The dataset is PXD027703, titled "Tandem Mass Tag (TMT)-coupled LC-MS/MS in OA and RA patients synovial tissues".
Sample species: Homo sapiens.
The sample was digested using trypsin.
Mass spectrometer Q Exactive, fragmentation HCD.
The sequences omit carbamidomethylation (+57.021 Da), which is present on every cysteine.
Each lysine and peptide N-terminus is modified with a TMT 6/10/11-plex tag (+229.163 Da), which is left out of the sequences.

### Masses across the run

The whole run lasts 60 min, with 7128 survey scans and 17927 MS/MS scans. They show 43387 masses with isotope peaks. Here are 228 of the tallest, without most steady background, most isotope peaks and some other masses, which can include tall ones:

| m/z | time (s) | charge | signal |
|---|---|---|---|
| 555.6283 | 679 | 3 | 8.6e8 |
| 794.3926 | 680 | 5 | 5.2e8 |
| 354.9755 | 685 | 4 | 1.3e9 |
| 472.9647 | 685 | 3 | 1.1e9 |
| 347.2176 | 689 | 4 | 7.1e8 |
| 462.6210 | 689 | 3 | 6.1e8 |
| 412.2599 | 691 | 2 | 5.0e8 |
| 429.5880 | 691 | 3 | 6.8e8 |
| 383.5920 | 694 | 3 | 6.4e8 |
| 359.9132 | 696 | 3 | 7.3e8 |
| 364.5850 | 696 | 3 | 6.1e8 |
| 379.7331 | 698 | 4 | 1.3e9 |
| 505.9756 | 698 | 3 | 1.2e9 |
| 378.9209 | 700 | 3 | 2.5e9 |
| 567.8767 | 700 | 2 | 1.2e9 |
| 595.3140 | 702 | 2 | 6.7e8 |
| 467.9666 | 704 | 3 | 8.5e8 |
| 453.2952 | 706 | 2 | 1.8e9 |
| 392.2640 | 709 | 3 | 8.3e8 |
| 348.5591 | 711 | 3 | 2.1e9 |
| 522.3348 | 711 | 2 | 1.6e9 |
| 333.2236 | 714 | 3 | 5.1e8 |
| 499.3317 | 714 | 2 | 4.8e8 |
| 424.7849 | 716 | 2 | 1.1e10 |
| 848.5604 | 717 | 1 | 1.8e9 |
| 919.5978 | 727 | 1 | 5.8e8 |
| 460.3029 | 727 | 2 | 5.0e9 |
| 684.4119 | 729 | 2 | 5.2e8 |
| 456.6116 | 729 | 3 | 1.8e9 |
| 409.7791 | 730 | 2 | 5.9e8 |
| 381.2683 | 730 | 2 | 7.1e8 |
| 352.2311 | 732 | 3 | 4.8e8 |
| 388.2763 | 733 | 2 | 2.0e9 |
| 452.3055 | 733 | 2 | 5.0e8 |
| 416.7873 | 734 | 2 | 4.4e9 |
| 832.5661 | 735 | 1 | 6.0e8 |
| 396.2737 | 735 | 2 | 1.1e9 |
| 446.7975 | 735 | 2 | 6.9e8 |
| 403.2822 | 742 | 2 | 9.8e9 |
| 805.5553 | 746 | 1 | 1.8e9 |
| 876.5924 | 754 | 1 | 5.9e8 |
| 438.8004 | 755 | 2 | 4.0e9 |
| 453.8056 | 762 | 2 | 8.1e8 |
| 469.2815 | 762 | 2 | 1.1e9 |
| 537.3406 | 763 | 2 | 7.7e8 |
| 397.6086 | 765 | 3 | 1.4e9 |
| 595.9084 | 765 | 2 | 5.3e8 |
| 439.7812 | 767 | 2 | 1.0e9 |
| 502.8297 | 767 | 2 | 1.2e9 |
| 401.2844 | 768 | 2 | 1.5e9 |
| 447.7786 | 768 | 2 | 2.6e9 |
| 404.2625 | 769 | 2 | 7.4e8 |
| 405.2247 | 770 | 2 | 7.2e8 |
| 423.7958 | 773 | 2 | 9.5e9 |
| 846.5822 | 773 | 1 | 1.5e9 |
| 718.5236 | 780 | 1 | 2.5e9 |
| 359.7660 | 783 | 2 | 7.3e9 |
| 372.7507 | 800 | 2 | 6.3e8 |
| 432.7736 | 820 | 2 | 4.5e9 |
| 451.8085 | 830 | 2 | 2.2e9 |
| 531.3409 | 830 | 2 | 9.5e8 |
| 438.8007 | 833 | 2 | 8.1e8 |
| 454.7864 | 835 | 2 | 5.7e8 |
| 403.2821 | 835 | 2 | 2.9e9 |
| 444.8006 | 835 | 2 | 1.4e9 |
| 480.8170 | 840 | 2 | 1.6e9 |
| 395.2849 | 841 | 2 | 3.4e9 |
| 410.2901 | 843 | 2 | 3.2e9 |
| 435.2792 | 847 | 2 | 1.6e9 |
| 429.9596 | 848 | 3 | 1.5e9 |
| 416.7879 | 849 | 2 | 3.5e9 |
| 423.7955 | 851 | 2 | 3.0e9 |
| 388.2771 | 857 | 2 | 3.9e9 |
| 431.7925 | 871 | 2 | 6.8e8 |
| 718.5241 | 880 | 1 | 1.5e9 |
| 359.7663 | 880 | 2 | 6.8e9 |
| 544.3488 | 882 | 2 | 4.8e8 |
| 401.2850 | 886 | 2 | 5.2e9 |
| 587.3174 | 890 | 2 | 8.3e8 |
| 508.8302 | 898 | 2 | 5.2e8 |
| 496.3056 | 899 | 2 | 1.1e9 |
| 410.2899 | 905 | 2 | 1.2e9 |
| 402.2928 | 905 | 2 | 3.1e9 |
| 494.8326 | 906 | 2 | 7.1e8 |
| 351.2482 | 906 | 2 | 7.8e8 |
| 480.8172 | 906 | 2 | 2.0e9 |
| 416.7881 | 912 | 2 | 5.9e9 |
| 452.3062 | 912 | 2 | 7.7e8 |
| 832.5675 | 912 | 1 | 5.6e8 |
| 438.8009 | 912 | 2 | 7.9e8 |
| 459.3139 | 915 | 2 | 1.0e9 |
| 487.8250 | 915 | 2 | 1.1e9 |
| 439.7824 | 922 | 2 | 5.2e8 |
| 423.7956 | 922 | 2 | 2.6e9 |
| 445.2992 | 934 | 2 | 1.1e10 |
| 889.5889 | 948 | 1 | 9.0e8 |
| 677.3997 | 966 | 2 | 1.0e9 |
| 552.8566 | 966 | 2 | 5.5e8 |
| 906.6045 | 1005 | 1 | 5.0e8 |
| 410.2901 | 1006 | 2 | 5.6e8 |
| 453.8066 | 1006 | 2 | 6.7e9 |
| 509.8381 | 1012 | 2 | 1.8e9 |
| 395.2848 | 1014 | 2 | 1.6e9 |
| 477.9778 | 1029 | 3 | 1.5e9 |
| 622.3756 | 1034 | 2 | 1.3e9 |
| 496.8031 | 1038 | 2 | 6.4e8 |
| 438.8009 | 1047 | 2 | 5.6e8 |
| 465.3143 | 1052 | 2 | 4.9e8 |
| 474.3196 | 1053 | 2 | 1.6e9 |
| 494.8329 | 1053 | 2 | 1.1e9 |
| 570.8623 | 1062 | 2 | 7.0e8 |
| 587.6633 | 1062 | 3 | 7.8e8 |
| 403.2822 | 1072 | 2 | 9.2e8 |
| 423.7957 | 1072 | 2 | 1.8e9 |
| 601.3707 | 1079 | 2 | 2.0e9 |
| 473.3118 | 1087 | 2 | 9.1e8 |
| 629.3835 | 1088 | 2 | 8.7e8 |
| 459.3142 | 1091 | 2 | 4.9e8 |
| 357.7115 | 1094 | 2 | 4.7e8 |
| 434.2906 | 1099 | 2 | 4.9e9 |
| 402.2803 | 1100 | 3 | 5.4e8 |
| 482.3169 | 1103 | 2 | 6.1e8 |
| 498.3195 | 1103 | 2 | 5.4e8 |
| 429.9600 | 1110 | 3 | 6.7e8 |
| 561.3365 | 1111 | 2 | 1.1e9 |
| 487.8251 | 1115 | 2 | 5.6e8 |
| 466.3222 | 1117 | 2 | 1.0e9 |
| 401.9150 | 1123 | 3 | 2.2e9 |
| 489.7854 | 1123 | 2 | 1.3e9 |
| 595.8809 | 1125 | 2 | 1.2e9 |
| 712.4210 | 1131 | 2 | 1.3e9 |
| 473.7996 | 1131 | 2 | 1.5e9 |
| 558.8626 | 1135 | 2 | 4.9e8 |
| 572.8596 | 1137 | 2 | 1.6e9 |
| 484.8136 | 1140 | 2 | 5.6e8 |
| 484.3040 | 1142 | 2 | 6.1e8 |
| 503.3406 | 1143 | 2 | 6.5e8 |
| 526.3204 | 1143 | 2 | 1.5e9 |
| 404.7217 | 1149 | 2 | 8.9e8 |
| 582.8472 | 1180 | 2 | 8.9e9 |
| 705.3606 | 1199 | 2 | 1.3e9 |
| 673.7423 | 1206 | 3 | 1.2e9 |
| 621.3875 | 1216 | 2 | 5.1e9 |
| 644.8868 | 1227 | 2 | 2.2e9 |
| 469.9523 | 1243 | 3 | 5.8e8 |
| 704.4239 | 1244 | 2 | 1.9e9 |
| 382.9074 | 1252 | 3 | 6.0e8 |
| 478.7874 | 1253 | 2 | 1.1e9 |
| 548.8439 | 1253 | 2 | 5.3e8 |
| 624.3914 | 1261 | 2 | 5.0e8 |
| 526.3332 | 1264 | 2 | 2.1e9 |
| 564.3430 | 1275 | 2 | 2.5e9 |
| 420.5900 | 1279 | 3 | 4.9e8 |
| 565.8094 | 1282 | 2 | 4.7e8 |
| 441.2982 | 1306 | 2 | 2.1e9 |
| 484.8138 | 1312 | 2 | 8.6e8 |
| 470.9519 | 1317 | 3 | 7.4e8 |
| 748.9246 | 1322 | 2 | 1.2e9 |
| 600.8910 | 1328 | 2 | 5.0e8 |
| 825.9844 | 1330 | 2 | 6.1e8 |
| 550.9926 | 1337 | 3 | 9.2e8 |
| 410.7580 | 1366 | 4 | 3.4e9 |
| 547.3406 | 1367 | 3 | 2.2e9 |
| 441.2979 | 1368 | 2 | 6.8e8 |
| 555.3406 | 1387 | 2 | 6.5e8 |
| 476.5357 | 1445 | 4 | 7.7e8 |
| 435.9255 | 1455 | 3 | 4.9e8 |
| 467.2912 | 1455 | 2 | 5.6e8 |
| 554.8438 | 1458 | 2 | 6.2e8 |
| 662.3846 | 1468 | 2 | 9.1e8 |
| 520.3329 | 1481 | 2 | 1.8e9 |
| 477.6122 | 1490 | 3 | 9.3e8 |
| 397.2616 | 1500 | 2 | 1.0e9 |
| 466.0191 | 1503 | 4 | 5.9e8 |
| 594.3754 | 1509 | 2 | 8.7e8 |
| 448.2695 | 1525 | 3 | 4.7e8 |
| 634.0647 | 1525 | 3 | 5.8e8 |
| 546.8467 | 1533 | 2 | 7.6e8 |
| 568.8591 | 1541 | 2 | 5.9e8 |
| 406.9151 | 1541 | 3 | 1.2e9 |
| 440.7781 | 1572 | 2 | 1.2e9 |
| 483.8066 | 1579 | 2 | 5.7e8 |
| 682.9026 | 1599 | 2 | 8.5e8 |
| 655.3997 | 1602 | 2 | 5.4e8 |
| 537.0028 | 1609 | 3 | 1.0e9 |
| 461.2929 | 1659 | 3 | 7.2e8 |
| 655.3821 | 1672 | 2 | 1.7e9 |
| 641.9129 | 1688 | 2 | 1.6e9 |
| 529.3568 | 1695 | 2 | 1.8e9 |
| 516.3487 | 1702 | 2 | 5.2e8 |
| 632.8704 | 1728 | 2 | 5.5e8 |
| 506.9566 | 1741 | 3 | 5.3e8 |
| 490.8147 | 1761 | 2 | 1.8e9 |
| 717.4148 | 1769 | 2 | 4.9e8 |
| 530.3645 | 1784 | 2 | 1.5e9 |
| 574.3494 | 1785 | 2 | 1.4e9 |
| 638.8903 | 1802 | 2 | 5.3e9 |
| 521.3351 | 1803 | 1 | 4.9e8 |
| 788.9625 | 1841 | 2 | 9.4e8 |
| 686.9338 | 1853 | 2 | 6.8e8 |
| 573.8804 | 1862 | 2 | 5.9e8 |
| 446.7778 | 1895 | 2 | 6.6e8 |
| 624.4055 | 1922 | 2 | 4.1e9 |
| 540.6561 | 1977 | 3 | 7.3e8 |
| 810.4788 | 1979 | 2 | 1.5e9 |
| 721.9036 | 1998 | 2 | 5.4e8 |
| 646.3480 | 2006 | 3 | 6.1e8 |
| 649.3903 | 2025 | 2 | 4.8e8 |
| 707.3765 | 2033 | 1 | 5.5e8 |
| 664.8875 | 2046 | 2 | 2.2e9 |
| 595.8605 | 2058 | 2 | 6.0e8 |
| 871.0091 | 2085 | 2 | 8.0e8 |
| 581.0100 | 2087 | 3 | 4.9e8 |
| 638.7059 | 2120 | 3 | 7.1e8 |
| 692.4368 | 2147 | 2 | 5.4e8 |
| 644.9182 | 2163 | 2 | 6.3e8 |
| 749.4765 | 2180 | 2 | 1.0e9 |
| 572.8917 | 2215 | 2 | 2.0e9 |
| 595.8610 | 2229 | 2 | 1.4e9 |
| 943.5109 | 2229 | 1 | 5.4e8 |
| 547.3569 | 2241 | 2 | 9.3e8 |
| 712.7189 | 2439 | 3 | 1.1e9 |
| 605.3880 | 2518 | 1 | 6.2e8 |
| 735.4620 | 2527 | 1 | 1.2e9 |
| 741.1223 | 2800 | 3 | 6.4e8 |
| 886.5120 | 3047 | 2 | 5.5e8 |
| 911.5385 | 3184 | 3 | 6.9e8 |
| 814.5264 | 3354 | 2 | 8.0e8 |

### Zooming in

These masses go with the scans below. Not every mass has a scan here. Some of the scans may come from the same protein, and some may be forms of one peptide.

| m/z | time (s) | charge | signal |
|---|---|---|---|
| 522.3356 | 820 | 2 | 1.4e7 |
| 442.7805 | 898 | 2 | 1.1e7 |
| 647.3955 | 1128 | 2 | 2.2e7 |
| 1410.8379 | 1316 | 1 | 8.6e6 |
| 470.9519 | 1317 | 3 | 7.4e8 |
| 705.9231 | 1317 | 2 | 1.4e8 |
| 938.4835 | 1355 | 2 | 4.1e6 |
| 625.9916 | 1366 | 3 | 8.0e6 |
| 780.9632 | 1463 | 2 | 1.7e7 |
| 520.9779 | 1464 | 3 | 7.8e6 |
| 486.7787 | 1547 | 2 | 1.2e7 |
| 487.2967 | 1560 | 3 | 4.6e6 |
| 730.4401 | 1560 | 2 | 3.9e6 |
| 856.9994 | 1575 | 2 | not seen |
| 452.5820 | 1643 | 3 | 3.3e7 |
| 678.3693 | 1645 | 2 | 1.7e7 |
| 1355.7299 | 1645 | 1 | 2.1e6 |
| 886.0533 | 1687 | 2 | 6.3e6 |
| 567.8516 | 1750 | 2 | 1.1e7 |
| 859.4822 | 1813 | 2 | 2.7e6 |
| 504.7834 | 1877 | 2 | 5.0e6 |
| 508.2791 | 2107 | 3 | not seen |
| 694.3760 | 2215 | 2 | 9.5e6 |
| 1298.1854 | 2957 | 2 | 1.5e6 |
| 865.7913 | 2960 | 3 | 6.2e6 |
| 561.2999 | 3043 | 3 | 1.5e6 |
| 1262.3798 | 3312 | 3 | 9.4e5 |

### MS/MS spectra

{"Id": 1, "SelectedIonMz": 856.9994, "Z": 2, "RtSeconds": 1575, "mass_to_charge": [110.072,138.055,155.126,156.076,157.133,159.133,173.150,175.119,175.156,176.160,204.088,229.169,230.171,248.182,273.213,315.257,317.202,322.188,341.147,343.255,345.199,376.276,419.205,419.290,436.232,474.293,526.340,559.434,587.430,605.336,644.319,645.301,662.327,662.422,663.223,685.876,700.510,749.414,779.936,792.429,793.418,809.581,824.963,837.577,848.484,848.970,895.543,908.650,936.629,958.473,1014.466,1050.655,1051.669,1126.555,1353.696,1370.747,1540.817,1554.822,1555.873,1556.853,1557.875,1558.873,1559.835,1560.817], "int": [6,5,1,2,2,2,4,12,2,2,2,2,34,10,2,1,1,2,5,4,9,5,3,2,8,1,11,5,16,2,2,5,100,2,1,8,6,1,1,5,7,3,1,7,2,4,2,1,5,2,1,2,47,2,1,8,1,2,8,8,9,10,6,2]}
Hits:
1. KLHVDPENFR - 99%
From: Hemoglobin subunit beta (HBB, P68871) (or a close relative)
What each peak is: {"175.119": "y1+", "322.188": "y2+", "436.232": "y3+", "662.327": "y5+", "1126.555": "y9+", "587.430": "b1+", "700.510": "b2+", "837.577": "b3+", "936.629": "b4+", "1051.669": "b5+", "526.340": "b5++", "419.205": "y3-NH3+", "644.319": "y5-H2O+", "645.301": "y5-NH3+", "559.434": "a1+", "809.581": "a3+", "908.650": "a4+", "848.484": "parent-NH3++", "341.147": "internal PEN", "110.072": "imm H", "230.171": "whole tag"}

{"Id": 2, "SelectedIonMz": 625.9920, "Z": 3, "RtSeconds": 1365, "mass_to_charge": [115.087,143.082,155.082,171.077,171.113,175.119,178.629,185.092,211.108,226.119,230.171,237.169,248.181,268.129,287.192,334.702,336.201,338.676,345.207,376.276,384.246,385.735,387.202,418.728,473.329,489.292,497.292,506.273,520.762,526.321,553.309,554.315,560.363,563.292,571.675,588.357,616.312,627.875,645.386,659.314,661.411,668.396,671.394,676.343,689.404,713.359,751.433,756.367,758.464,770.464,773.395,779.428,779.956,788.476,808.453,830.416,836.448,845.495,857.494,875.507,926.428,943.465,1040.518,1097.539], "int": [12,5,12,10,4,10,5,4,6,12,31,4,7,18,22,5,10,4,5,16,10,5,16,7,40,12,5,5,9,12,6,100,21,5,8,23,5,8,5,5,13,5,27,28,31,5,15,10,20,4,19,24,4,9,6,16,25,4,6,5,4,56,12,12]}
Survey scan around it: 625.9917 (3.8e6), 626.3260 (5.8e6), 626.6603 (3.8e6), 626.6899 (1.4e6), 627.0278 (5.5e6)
Hits:
1. GPP[Oxidation]GPQGPP[Oxidation]GPP[Oxidation]GPSFR - 90%
From: Collagen alpha-1(XVIII) chain (COL18A1, P39060)
What each peak is: {"175.119": "y1+", "506.273": "y4+", "563.292": "y5+", "676.343": "y6+", "338.676": "y6++", "773.395": "y7+", "387.202": "y7++", "830.416": "y8+", "943.465": "y9+", "1040.518": "y10+", "520.762": "y10++", "1097.539": "y11+", "287.192": "b1+", "384.246": "b2+", "497.292": "b3+", "554.315": "b4+", "779.428": "b6+", "836.448": "b7+", "659.314": "y6-NH3+", "756.367": "y7-NH3+", "526.321": "a4+", "751.433": "a6+", "808.453": "a7+", "143.082": "internal P[Oxidation]G-CO", "155.082": "internal GP", "171.077": "internal P[Oxidation]G", "185.092": "internal PS", "211.108": "internal PP[Oxidation]", "226.119": "internal PQ", "268.129": "internal PP[Oxidation]G", "230.171": "whole tag"}

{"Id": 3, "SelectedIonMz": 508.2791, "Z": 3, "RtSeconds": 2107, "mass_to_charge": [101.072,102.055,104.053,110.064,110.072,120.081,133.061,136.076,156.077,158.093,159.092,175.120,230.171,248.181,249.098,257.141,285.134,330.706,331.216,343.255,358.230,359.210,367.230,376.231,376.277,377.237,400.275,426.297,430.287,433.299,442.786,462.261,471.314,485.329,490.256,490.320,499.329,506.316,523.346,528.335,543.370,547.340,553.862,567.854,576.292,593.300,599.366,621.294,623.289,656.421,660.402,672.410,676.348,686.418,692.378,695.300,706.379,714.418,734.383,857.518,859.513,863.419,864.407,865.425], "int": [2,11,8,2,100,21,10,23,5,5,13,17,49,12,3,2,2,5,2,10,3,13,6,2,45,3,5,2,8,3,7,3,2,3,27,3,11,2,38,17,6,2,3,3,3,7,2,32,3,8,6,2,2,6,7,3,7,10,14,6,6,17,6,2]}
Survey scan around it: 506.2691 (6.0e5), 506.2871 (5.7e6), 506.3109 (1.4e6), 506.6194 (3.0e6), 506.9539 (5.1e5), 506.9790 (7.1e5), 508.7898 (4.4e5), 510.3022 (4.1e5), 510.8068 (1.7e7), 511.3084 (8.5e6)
Hits:
1. EMMLEHFK - 99%
From: DnaJ homolog subfamily C member 13 (DNAJC13, O75165)
What each peak is: {"376.277": "y1+", "523.346": "y2+", "660.402": "y3+", "330.706": "y3++", "359.210": "b1+", "490.256": "b2+", "621.294": "b3+", "734.383": "b4+", "863.419": "b5+", "506.316": "y2-NH3+", "331.216": "a1+", "462.261": "a2+", "593.300": "a3+", "257.141": "internal HF-CO", "285.134": "internal HF", "102.055": "imm E", "104.053": "imm M", "110.072": "imm H", "120.081": "imm F", "230.171": "whole tag"}

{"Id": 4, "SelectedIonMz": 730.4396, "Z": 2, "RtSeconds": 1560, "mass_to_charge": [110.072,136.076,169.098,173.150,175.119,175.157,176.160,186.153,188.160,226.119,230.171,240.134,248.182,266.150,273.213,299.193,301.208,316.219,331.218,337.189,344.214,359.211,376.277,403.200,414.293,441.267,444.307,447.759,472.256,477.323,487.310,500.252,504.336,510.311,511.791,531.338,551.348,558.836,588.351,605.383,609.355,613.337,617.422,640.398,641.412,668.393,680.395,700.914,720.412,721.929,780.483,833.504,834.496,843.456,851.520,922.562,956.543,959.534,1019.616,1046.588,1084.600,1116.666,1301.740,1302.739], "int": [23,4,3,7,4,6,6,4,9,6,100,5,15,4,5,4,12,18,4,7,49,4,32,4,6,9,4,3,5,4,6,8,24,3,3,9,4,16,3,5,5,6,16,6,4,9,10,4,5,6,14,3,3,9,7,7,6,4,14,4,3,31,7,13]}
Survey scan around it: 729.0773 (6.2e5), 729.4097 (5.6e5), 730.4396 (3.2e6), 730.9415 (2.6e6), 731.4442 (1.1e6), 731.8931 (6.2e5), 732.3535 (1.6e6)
Hits:
1. NPPAAYIQK - 99%
From: Formin-like protein 1 (FMNL1, O95466)
What each peak is: {"376.277": "y1+", "504.336": "y2+", "617.422": "y3+", "780.483": "y4+", "851.520": "y5+", "922.562": "y6+", "1019.616": "y7+", "510.311": "y7++", "1116.666": "y8+", "558.836": "y8++", "344.214": "b1+", "441.267": "b2+", "609.355": "b4+", "680.395": "b5+", "843.456": "b6+", "956.543": "b7+", "1084.600": "b8+", "487.310": "y2-NH3+", "834.496": "y5-NH3+", "316.219": "a1+", "721.929": "parent-NH3++", "169.098": "internal PA", "240.134": "internal PAA", "266.150": "internal PPA", "337.189": "internal PPAA", "403.200": "internal PAAY", "500.252": "internal PPAAY", "613.337": "internal PPAAYI", "136.076": "imm Y", "230.171": "whole tag"}

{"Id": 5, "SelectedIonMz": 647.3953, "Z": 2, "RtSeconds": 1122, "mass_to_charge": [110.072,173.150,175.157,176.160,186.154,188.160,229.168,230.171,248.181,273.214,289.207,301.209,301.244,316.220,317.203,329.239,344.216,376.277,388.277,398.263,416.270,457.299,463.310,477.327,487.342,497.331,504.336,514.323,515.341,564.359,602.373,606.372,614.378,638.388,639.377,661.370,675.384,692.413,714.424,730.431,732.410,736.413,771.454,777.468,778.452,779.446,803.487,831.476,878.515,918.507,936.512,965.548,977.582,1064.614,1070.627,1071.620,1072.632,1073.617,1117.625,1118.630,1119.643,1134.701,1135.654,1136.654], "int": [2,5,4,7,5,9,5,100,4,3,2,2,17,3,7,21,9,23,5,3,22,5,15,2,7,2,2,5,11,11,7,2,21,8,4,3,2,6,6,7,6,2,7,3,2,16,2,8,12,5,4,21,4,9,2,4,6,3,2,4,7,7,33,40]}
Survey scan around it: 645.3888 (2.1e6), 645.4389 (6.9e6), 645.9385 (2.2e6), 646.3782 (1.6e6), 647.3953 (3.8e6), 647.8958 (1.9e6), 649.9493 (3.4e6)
Hits:
1. VSVSQTSK - 99%
From: Coagulation factor IX (F9, P00740)
What each peak is: {"376.277": "y1+", "463.310": "y2+", "564.359": "y3+", "692.413": "y4+", "779.446": "y5+", "878.515": "y6+", "965.548": "y7+", "329.239": "b1+", "416.270": "b2+", "515.341": "b3+", "602.373": "b4+", "730.431": "b5+", "831.476": "b6+", "918.507": "b7+", "675.384": "y4-NH3+", "398.263": "b2-H2O+", "497.331": "b3-H2O+", "301.244": "a1+", "388.277": "a2+", "487.342": "a3+", "803.487": "a6+", "638.388": "parent-H2O++", "230.171": "whole tag"}

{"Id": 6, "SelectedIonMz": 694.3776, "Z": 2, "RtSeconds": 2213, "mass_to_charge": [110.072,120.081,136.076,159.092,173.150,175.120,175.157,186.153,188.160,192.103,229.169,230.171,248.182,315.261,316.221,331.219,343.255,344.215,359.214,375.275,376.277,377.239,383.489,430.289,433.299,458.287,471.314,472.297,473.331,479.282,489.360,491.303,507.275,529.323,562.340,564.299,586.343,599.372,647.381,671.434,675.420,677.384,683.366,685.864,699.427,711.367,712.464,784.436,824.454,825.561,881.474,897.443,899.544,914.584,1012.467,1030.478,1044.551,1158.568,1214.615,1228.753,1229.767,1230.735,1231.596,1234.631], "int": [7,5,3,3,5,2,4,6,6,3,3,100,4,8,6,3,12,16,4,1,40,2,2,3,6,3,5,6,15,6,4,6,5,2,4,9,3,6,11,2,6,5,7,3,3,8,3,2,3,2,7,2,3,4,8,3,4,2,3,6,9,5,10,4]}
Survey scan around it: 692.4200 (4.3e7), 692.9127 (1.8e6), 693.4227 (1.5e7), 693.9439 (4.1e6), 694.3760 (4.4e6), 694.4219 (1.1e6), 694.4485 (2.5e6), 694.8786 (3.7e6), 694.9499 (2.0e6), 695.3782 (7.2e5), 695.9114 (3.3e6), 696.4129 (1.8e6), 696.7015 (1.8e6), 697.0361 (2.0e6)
Hits:
1. NYGFWDK - 99%
From: Hyaluronan and proteoglycan link protein 1 (HAPLN1, P10915)
What each peak is: {"376.277": "y1+", "491.303": "y2+", "677.384": "y3+", "824.454": "y4+", "881.474": "y5+", "344.215": "b1+", "507.275": "b2+", "564.299": "b3+", "711.367": "b4+", "897.443": "b5+", "1012.467": "b6+", "316.221": "a1+", "479.282": "a2+", "685.864": "parent-NH3++", "120.081": "imm F", "136.076": "imm Y", "159.092": "imm W", "230.171": "whole tag"}

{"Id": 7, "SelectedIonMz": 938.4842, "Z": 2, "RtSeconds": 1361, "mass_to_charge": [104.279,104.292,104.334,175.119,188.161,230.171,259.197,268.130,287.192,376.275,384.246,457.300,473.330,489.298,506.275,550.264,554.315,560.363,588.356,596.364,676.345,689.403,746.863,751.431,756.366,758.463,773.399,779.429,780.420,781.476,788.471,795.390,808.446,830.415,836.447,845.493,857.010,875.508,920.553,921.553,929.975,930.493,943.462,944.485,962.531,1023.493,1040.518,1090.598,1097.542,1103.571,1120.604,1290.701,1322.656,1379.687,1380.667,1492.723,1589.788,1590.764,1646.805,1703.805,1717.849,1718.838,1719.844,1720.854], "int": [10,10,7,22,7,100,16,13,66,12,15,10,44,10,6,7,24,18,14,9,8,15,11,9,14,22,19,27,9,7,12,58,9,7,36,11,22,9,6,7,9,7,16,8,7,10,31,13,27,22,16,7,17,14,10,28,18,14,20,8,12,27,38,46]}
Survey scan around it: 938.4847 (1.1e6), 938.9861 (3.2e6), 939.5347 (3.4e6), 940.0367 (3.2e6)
The same neutral mass as scan 2, at another charge and at about the same time. Recurring here: that scan's y1+, y4+, y6+, y7+, y8+, y9+, y10+ and y11+.
Hits:
1. GPP[Oxidation]GPQGPP[Oxidation]GPP[Oxidation]GPSFR - 75%
From: Collagen alpha-1(XVIII) chain (COL18A1, P39060), if the peptide is right
What each peak is: {"175.119": "y1+", "506.275": "y4+", "676.345": "y6+", "773.399": "y7+", "830.415": "y8+", "943.462": "y9+", "1040.518": "y10+", "1097.542": "y11+", "1322.656": "y13+", "1379.687": "y14+", "1492.723": "y15+", "746.863": "y15++", "1589.788": "y16+", "795.390": "y16++", "287.192": "b1+", "384.246": "b2+", "554.315": "b4+", "779.429": "b6+", "836.447": "b7+", "1103.571": "b10+", "756.366": "y7-NH3+", "1023.493": "y10-NH3+", "259.197": "a1+", "751.431": "a6+", "929.975": "parent-NH3++", "268.130": "internal PP[Oxidation]G", "550.264": "internal PP[Oxidation]GPQG", "230.171": "whole tag"}

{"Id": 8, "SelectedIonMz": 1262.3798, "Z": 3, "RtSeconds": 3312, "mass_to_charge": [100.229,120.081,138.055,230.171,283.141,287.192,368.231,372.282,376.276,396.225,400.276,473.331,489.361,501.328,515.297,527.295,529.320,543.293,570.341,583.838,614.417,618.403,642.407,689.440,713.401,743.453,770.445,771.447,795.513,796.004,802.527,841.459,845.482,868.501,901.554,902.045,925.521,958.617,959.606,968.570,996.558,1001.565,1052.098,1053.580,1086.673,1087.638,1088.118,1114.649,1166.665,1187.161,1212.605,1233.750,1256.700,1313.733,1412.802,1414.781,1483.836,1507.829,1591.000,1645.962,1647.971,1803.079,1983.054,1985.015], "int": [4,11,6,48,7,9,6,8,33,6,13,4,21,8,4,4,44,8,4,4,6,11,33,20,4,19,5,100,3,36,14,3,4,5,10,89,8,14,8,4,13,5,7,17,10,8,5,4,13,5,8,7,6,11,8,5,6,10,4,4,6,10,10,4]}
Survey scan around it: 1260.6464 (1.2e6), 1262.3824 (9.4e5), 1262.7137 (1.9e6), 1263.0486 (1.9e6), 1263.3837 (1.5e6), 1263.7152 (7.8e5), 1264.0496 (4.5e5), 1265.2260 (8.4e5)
Hits:
1. GLELEPGAGLFVAQAGGADPDKFQGVIAELK - 99%
From: Collagen alpha-1(XVIII) chain (COL18A1, P39060)
What each peak is: {"376.276": "y1+", "489.361": "y2+", "618.403": "y3+", "689.440": "y4+", "802.527": "y5+", "958.617": "y7+", "1086.673": "y8+", "1233.750": "y9+", "1591.000": "y10+", "796.004": "y10++", "1803.079": "y12+", "902.045": "y12++", "1052.098": "y16++", "1187.161": "y19++", "1507.829": "y26++", "287.192": "b1+", "400.276": "b2+", "529.320": "b3+", "642.407": "b4+", "771.447": "b5+", "868.501": "b6+", "925.521": "b7+", "996.558": "b8+", "1053.580": "b9+", "1166.665": "b10+", "1313.733": "b11+", "1412.802": "b12+", "1483.836": "b13+", "1983.054": "b19+", "372.282": "a2+", "501.328": "a3+", "743.453": "a5+", "968.570": "a8+", "1256.700": "parent-NH3+++", "283.141": "internal PGAG", "396.225": "internal PGAGL", "543.293": "internal PGAGLF", "120.081": "imm F", "230.171": "whole tag"}

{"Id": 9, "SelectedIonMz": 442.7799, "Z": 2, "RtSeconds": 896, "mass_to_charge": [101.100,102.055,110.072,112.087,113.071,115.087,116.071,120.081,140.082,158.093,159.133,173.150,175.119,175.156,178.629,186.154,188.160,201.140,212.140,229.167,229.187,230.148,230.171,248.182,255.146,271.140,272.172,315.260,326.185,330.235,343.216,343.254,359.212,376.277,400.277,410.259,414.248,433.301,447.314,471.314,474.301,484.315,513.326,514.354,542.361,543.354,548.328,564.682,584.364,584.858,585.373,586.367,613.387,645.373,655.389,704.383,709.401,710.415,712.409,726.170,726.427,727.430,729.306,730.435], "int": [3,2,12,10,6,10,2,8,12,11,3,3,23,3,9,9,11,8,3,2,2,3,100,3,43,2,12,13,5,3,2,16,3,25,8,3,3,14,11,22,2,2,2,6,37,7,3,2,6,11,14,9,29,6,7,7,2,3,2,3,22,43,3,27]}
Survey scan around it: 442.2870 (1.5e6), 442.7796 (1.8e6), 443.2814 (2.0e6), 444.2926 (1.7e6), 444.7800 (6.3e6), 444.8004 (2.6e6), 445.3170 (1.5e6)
Hits:
1. LGAAAPR - 99%
From: 2'-5'-oligoadenylate synthase 3 (OAS3, Q9Y6K5)
What each peak is: {"175.119": "y1+", "272.172": "y2+", "343.216": "y3+", "414.248": "y4+", "343.254": "b1+", "400.277": "b2+", "471.314": "b3+", "542.361": "b4+", "613.387": "b5+", "158.093": "y1-NH3+", "255.146": "y2-NH3+", "326.185": "y3-NH3+", "315.260": "a1+", "514.354": "a4+", "271.140": "internal GAAA", "112.087": "imm R-NH3", "230.171": "whole tag"}

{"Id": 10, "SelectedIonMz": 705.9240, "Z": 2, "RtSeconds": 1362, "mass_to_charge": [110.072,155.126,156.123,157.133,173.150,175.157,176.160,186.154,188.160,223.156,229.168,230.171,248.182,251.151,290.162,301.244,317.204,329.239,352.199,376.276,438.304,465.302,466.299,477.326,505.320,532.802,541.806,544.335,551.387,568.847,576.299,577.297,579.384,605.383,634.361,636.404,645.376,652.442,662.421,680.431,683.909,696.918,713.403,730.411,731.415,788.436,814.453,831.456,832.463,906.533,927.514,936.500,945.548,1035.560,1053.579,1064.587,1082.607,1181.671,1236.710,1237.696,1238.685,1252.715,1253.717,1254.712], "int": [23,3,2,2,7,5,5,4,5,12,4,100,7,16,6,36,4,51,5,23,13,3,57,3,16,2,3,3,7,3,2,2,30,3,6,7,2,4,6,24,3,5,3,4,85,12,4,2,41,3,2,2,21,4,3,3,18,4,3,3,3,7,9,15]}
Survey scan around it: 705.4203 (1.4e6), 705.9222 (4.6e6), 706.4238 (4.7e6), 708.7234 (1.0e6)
Hits:
1. VHLTPEEK - 99%
From: Hemoglobin subunit beta (HBB, P68871) (or a close relative)
What each peak is: {"376.276": "y1+", "505.320": "y2+", "634.361": "y3+", "731.415": "y4+", "832.463": "y5+", "945.548": "y6+", "1082.607": "y7+", "541.806": "y7++", "329.239": "b1+", "466.299": "b2+", "579.384": "b3+", "680.431": "b4+", "906.533": "b6+", "1035.560": "b7+", "713.403": "y4-H2O+", "814.453": "y5-H2O+", "1064.587": "y7-H2O+", "532.802": "y7-H2O++", "662.421": "b4-H2O+", "301.244": "a1+", "438.304": "a2+", "551.387": "a3+", "696.918": "parent-H2O++", "223.156": "internal HL-CO", "251.151": "internal HL", "352.199": "internal HLT", "110.072": "imm H", "230.171": "whole tag"}

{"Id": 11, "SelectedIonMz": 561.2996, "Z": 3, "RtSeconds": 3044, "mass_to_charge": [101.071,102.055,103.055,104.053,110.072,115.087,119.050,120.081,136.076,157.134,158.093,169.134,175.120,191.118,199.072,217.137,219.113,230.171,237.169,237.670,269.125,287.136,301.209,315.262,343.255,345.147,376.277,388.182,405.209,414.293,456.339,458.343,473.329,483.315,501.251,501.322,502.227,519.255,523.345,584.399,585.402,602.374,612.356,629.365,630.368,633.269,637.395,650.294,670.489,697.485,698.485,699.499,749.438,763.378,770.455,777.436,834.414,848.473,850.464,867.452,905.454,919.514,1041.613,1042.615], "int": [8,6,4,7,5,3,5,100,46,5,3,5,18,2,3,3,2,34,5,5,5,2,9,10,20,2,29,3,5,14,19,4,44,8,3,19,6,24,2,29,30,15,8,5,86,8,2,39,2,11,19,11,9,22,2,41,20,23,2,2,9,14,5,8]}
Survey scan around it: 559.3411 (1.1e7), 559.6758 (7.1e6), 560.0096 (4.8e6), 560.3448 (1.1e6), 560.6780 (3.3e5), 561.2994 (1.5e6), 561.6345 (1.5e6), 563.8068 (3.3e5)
Hits:
1. ALSEFAALMNTER - 99%
From: CD109 antigen (CD109, Q6YHK3)
What each peak is: {"175.120": "y1+", "405.209": "y3+", "519.255": "y4+", "650.294": "y5+", "763.378": "y6+", "834.414": "y7+", "905.454": "y8+", "301.209": "b1+", "414.293": "b2+", "501.322": "b3+", "630.368": "b4+", "777.436": "b5+", "848.473": "b6+", "919.514": "b7+", "158.093": "y1-NH3+", "287.136": "y2-NH3+", "388.182": "y3-NH3+", "502.227": "y4-NH3+", "633.269": "y5-NH3+", "483.315": "b3-H2O+", "612.356": "b4-H2O+", "473.329": "a3+", "602.374": "a4+", "749.438": "a5+", "191.118": "internal FA-CO", "219.113": "internal FA", "102.055": "imm E", "104.053": "imm M", "120.081": "imm F", "230.171": "whole tag"}

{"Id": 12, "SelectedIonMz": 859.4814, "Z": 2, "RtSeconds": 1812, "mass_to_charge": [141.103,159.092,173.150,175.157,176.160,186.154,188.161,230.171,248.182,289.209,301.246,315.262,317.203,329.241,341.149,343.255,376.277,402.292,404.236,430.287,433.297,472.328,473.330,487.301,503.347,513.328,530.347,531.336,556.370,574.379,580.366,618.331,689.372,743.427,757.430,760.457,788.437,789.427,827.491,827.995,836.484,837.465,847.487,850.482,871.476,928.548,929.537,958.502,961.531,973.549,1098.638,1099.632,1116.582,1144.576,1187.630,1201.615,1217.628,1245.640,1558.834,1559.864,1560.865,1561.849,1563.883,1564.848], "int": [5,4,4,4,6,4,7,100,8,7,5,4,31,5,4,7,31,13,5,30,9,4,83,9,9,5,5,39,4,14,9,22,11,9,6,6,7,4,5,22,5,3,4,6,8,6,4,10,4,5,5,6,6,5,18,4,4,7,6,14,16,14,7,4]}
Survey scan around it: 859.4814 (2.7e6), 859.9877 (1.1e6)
Hits:
1. SLTPENSWTPK - 99%
From: CD109 antigen (CD109, Q6YHK3)
What each peak is: {"376.277": "y1+", "473.330": "y2+", "574.379": "y3+", "760.457": "y4+", "847.487": "y5+", "961.531": "y6+", "1187.630": "y8+", "317.203": "b1+", "430.287": "b2+", "531.336": "b3+", "757.430": "b5+", "871.476": "b6+", "958.502": "b7+", "1144.576": "b8+", "1245.640": "b9+", "556.370": "y3-H2O+", "743.427": "y4-NH3+", "513.328": "b3-H2O+", "289.209": "a1+", "402.292": "a2+", "503.347": "a3+", "850.482": "parent-H2O++", "341.149": "internal PEN", "159.092": "imm W", "230.171": "whole tag"}

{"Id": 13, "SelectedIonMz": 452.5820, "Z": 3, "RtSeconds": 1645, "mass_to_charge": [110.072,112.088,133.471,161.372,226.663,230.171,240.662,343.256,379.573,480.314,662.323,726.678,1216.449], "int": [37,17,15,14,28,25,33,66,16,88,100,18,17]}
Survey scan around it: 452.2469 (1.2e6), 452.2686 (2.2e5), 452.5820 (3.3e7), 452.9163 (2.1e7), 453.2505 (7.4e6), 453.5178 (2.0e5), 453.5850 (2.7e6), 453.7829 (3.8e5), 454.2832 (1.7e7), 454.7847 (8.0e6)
Relative to scan 1, this peptide measures about 357.26 Da lighter. Recurring here: that scan's y5+. Shifted by that mass: that scan's b2+ to 343.256 (b1+ here), b3+ to 480.314 (b2+ here).
Hits:
1. LHVDPENFR - 90%
From: Hemoglobin subunit beta (HBB, P68871) (or a close relative)
What each peak is: {"662.323": "y5+", "343.256": "b1+", "480.314": "b2+", "240.662": "b2++", "110.072": "imm H", "112.088": "imm R-NH3", "230.171": "whole tag"}

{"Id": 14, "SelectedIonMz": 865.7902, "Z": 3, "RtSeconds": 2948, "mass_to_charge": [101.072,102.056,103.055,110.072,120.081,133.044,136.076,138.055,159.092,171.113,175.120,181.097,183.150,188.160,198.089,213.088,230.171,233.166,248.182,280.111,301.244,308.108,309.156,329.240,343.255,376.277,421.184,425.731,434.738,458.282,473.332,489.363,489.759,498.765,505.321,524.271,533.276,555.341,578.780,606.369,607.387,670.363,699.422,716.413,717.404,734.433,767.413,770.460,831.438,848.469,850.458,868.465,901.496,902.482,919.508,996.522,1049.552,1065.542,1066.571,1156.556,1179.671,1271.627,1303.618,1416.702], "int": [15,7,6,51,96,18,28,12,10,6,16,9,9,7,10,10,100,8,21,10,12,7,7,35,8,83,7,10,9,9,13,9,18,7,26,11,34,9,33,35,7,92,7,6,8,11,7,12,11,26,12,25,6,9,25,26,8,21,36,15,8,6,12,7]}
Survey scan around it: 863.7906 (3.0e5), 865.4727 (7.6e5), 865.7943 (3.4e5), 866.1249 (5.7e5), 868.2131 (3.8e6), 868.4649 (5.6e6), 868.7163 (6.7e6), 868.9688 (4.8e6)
Hits:
1. VPEDPTQCFLLFANQTEK - 99%
From: NADH-cytochrome b5 reductase 1 (CYB5R1, Q9UHQ9)
What each peak is: {"376.277": "y1+", "505.321": "y2+", "606.369": "y3+", "734.433": "y4+", "848.469": "y5+", "919.508": "y6+", "1066.571": "y7+", "1179.671": "y8+", "329.240": "b1+", "555.341": "b3+", "670.363": "b4+", "767.413": "b5+", "868.465": "b6+", "996.522": "b7+", "1156.556": "b8+", "1303.618": "b9+", "1416.702": "b10+", "716.413": "y4-H2O+", "717.404": "y4-NH3+", "831.438": "y5-NH3+", "901.496": "y6-H2O+", "902.482": "y6-NH3+", "1049.552": "y7-NH3+", "850.458": "b6-H2O+", "301.244": "a1+", "213.088": "internal DP", "280.111": "internal CF-CO", "308.108": "internal CF", "101.072": "imm Q", "102.056": "imm E", "120.081": "imm F", "133.044": "imm C(cam)", "230.171": "whole tag"}

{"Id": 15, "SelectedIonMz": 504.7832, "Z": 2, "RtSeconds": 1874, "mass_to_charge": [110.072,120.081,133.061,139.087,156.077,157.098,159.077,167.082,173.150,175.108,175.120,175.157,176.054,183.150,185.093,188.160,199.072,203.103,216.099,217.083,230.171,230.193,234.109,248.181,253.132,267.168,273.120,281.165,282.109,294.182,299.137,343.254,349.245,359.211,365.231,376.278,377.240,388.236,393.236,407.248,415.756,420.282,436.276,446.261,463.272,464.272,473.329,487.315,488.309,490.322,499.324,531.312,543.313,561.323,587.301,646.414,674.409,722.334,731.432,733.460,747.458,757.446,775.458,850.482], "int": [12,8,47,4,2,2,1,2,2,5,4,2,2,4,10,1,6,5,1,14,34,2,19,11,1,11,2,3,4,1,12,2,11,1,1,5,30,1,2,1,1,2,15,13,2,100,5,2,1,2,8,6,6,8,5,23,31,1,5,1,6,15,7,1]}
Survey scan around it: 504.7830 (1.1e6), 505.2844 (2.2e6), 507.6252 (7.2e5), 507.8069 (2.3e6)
Hits:
1. FSPLTTN - 99%
From: ATP synthase peripheral stalk subunit OSCP, mitochondrial (ATP5PO, P48047)
What each peak is: {"133.061": "y1+", "234.109": "y2+", "377.240": "b1+", "464.272": "b2+", "561.323": "b3+", "674.409": "b4+", "775.458": "b5+", "216.099": "y2-H2O+", "217.083": "y2-NH3+", "446.261": "b2-H2O+", "543.313": "b3-H2O+", "757.446": "b5-H2O+", "349.245": "a1+", "436.276": "a2+", "646.414": "a4+", "747.458": "a5+", "157.098": "internal SP-CO", "167.082": "internal SP-H2O", "175.108": "internal TT-CO", "185.093": "internal SP", "203.103": "internal TT", "120.081": "imm F", "230.171": "whole tag"}

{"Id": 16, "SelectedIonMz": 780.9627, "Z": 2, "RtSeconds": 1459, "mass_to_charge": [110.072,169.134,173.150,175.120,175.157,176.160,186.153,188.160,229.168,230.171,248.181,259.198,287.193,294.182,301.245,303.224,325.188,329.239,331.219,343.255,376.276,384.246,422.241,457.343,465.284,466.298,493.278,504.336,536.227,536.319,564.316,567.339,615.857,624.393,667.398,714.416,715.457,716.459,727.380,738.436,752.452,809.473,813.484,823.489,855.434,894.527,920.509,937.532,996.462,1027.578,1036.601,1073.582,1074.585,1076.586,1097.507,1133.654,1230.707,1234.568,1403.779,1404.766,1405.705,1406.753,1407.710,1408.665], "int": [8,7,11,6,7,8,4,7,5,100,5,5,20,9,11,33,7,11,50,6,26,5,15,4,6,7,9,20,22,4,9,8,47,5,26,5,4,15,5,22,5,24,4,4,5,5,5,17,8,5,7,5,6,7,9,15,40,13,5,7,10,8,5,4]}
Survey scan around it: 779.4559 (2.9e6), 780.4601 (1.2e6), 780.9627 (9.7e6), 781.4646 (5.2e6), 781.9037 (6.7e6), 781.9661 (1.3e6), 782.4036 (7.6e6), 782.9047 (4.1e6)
Hits:
1. TPPVQAAYQK - 99%
From: Hemoglobin subunit beta (HBB, P68871) (or a close relative)
What each peak is: {"376.276": "y1+", "504.336": "y2+", "667.398": "y3+", "738.436": "y4+", "809.473": "y5+", "937.532": "y6+", "1036.601": "y7+", "1133.654": "y8+", "1230.707": "y9+", "615.857": "y9++", "331.219": "b1+", "624.393": "b4+", "752.452": "b5+", "823.489": "b6+", "894.527": "b7+", "920.509": "y6-NH3+", "303.224": "a1+", "294.182": "internal PPV", "325.188": "internal PVQ", "422.241": "internal PPVQ", "493.278": "internal PPVQA", "564.316": "internal PPVQAA", "230.171": "whole tag"}

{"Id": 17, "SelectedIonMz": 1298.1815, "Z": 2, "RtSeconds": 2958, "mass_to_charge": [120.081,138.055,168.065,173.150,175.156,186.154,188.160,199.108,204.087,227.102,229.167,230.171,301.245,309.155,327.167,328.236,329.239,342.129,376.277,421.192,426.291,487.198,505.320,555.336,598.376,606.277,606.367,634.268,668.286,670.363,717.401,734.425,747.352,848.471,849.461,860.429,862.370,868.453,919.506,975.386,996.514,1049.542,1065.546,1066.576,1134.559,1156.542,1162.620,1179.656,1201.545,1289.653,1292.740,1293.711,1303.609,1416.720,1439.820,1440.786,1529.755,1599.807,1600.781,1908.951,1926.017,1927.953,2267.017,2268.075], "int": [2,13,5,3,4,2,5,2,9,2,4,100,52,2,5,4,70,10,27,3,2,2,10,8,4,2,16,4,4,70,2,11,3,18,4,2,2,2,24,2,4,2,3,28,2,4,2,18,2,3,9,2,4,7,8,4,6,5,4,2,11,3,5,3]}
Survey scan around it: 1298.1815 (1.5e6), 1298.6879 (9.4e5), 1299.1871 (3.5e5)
The same neutral mass as scan 14, at another charge and at about the same time. The peaks in common include scan 14's y1+, y2+, y3+, y4+, y5+, y6+, y7+ and y8+.
Hits:
1. VPEDPTQCFLLFANQTEK - 99%
From: NADH-cytochrome b5 reductase 1 (CYB5R1, Q9UHQ9)
What each peak is: {"376.277": "y1+", "505.320": "y2+", "606.367": "y3+", "734.425": "y4+", "848.471": "y5+", "919.506": "y6+", "1066.576": "y7+", "1179.656": "y8+", "1292.740": "y9+", "1439.820": "y10+", "1926.017": "y14+", "329.239": "b1+", "426.291": "b2+", "555.336": "b3+", "670.363": "b4+", "868.453": "b6+", "996.514": "b7+", "1156.542": "b8+", "1303.609": "b9+", "1416.720": "b10+", "717.401": "y4-NH3+", "1049.542": "y7-NH3+", "1162.620": "y8-NH3+", "1908.951": "y14-NH3+", "301.245": "a1+", "1289.653": "parent-NH3++", "199.108": "internal PT", "227.102": "internal PE", "309.155": "internal PTQ-H2O", "327.167": "internal PTQ", "342.129": "internal PED", "421.192": "internal CFL", "487.198": "internal PTQC", "634.268": "internal PTQCF", "668.286": "internal PEDPTQ", "747.352": "internal PTQCFL", "120.081": "imm F", "230.171": "whole tag"}

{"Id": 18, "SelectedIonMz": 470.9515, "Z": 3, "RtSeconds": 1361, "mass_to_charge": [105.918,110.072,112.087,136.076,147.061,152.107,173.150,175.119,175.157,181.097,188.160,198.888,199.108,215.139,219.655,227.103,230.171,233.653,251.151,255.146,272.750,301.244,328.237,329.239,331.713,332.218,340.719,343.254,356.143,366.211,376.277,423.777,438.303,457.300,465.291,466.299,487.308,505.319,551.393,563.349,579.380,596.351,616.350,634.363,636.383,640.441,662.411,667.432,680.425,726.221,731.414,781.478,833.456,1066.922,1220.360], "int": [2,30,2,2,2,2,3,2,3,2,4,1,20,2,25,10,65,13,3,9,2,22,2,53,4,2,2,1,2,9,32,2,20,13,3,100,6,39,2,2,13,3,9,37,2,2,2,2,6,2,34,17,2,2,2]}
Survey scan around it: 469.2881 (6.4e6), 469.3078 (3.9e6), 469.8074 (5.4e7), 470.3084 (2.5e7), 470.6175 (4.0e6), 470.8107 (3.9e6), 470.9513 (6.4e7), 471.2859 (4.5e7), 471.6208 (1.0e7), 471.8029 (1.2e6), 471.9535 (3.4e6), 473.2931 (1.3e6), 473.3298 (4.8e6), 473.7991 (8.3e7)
Same neutral mass as scan 10, at another charge and at about the same time. Recurring here: scan 10's b1+, b2+, b3+, b4+, y1+, y2+, y3+ and y4+.
Hits:
1. VHLTPEEK - 99%
From: Hemoglobin subunit beta (HBB, P68871) (or a close relative)
What each peak is: {"376.277": "y1+", "505.319": "y2+", "634.363": "y3+", "731.414": "y4+", "366.211": "y4++", "329.239": "b1+", "466.299": "b2+", "233.653": "b2++", "579.380": "b3+", "680.425": "b4+", "340.719": "b4++", "487.308": "y2-H2O+", "616.350": "y3-H2O+", "331.713": "b4-H2O++", "301.244": "a1+", "438.303": "a2+", "551.393": "a3+", "181.097": "internal TP-H2O", "199.108": "internal TP", "215.139": "internal LT", "227.103": "internal PE", "251.151": "internal HL", "356.143": "internal PEE", "110.072": "imm H", "230.171": "whole tag"}

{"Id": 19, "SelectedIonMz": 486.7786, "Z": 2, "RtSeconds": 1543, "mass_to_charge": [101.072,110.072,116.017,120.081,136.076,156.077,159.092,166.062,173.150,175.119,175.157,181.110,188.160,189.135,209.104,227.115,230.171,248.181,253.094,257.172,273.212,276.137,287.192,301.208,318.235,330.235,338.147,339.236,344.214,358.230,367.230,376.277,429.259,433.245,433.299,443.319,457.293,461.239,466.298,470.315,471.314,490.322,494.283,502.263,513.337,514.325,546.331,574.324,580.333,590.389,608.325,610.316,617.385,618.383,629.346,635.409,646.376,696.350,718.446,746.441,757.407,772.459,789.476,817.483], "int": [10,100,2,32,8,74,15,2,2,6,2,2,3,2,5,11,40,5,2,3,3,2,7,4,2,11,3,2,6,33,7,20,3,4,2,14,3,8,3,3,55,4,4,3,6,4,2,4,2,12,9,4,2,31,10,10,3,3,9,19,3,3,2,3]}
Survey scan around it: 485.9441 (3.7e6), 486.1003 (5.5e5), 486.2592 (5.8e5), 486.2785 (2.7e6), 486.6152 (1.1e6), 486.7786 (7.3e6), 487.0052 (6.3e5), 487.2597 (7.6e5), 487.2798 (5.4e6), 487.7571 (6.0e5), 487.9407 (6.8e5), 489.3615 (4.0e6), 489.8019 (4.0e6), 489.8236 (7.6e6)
Hits:
1. GALFQAH - 95%
From: Acyl-coenzyme A thioesterase 1 (ACOT1, Q86TX2) (or a close relative)
What each peak is: {"156.077": "y1+", "227.115": "y2+", "287.192": "b1+", "358.230": "b2+", "471.314": "b3+", "618.383": "b4+", "746.441": "b5+", "817.483": "b6+", "209.104": "y2-H2O+", "338.147": "y3-NH3+", "330.235": "a2+", "443.319": "a3+", "590.389": "a4+", "718.446": "a5+", "276.137": "internal FQ", "101.072": "imm Q", "110.072": "imm H", "120.081": "imm F", "230.171": "whole tag"}

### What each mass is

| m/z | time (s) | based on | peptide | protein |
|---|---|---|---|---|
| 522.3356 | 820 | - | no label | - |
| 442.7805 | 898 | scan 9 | LGAAAPR | OAS3 |
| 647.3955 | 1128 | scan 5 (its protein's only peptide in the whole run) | VSVSQTSK | F9 (rests on one peptide) |
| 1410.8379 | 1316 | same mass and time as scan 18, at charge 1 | VHLTPEEK | HBB (or a close relative) |
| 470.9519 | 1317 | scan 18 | VHLTPEEK | HBB (or a close relative) |
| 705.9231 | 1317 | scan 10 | VHLTPEEK | HBB (or a close relative) |
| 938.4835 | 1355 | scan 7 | GPP[Oxidation]GPQGPP[Oxidation]GPP[Oxidation]GPSFR (uncertain) | COL18A1, if the peptide is right |
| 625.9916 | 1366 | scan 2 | GPP[Oxidation]GPQGPP[Oxidation]GPP[Oxidation]GPSFR | COL18A1 |
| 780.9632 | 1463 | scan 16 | TPPVQAAYQK | HBB (or a close relative) |
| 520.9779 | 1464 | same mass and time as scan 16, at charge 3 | TPPVQAAYQK | HBB (or a close relative) |
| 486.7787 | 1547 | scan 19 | GALFQAH | ACOT1 (or a close relative) |
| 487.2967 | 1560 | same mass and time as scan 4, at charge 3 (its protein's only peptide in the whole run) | NPPAAYIQK | FMNL1 (rests on one peptide) |
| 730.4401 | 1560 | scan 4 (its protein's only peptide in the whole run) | NPPAAYIQK | FMNL1 (rests on one peptide) |
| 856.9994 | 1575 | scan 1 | KLHVDPENFR | HBB (or a close relative) |
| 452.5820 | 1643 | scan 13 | LHVDPENFR | HBB (or a close relative) |
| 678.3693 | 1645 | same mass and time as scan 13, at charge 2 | LHVDPENFR | HBB (or a close relative) |
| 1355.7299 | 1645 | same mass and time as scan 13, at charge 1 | LHVDPENFR | HBB (or a close relative) |
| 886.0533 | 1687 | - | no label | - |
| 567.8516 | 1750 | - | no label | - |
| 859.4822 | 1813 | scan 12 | SLTPENSWTPK | CD109 |
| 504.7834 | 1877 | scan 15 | FSPLTTN | ATP5PO |
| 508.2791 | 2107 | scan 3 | EMMLEHFK | DNAJC13 |
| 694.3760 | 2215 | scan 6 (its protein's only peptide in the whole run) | NYGFWDK | HAPLN1 (rests on one peptide) |
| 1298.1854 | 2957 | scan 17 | VPEDPTQCFLLFANQTEK | CYB5R1 |
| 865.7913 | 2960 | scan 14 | VPEDPTQCFLLFANQTEK | CYB5R1 |
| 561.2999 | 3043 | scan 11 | ALSEFAALMNTER | CD109 |
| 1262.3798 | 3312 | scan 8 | GLELEPGAGLFVAQAGGADPDKFQGVIAELK | COL18A1 |

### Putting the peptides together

- Scans 1, 10, 13, 16 and 18: 4 peptides of Hemoglobin subunit beta (HBB, P68871). These scans cover residues 2-9, 96-105 and 124-133 of its 147 residues. 3 of the peptides could also come from a close relative.
- Scans 2 and 8: 2 peptides of Collagen alpha-1(XVIII) chain (COL18A1, P39060). These scans cover residues 609-639 and 861-877 of its 1754 residues. Scan 7 may belong here too.
- Scans 11 and 12: 2 peptides of CD109 antigen (CD109, Q6YHK3). These scans cover residues 518-528 and 1190-1202 of its 1445 residues.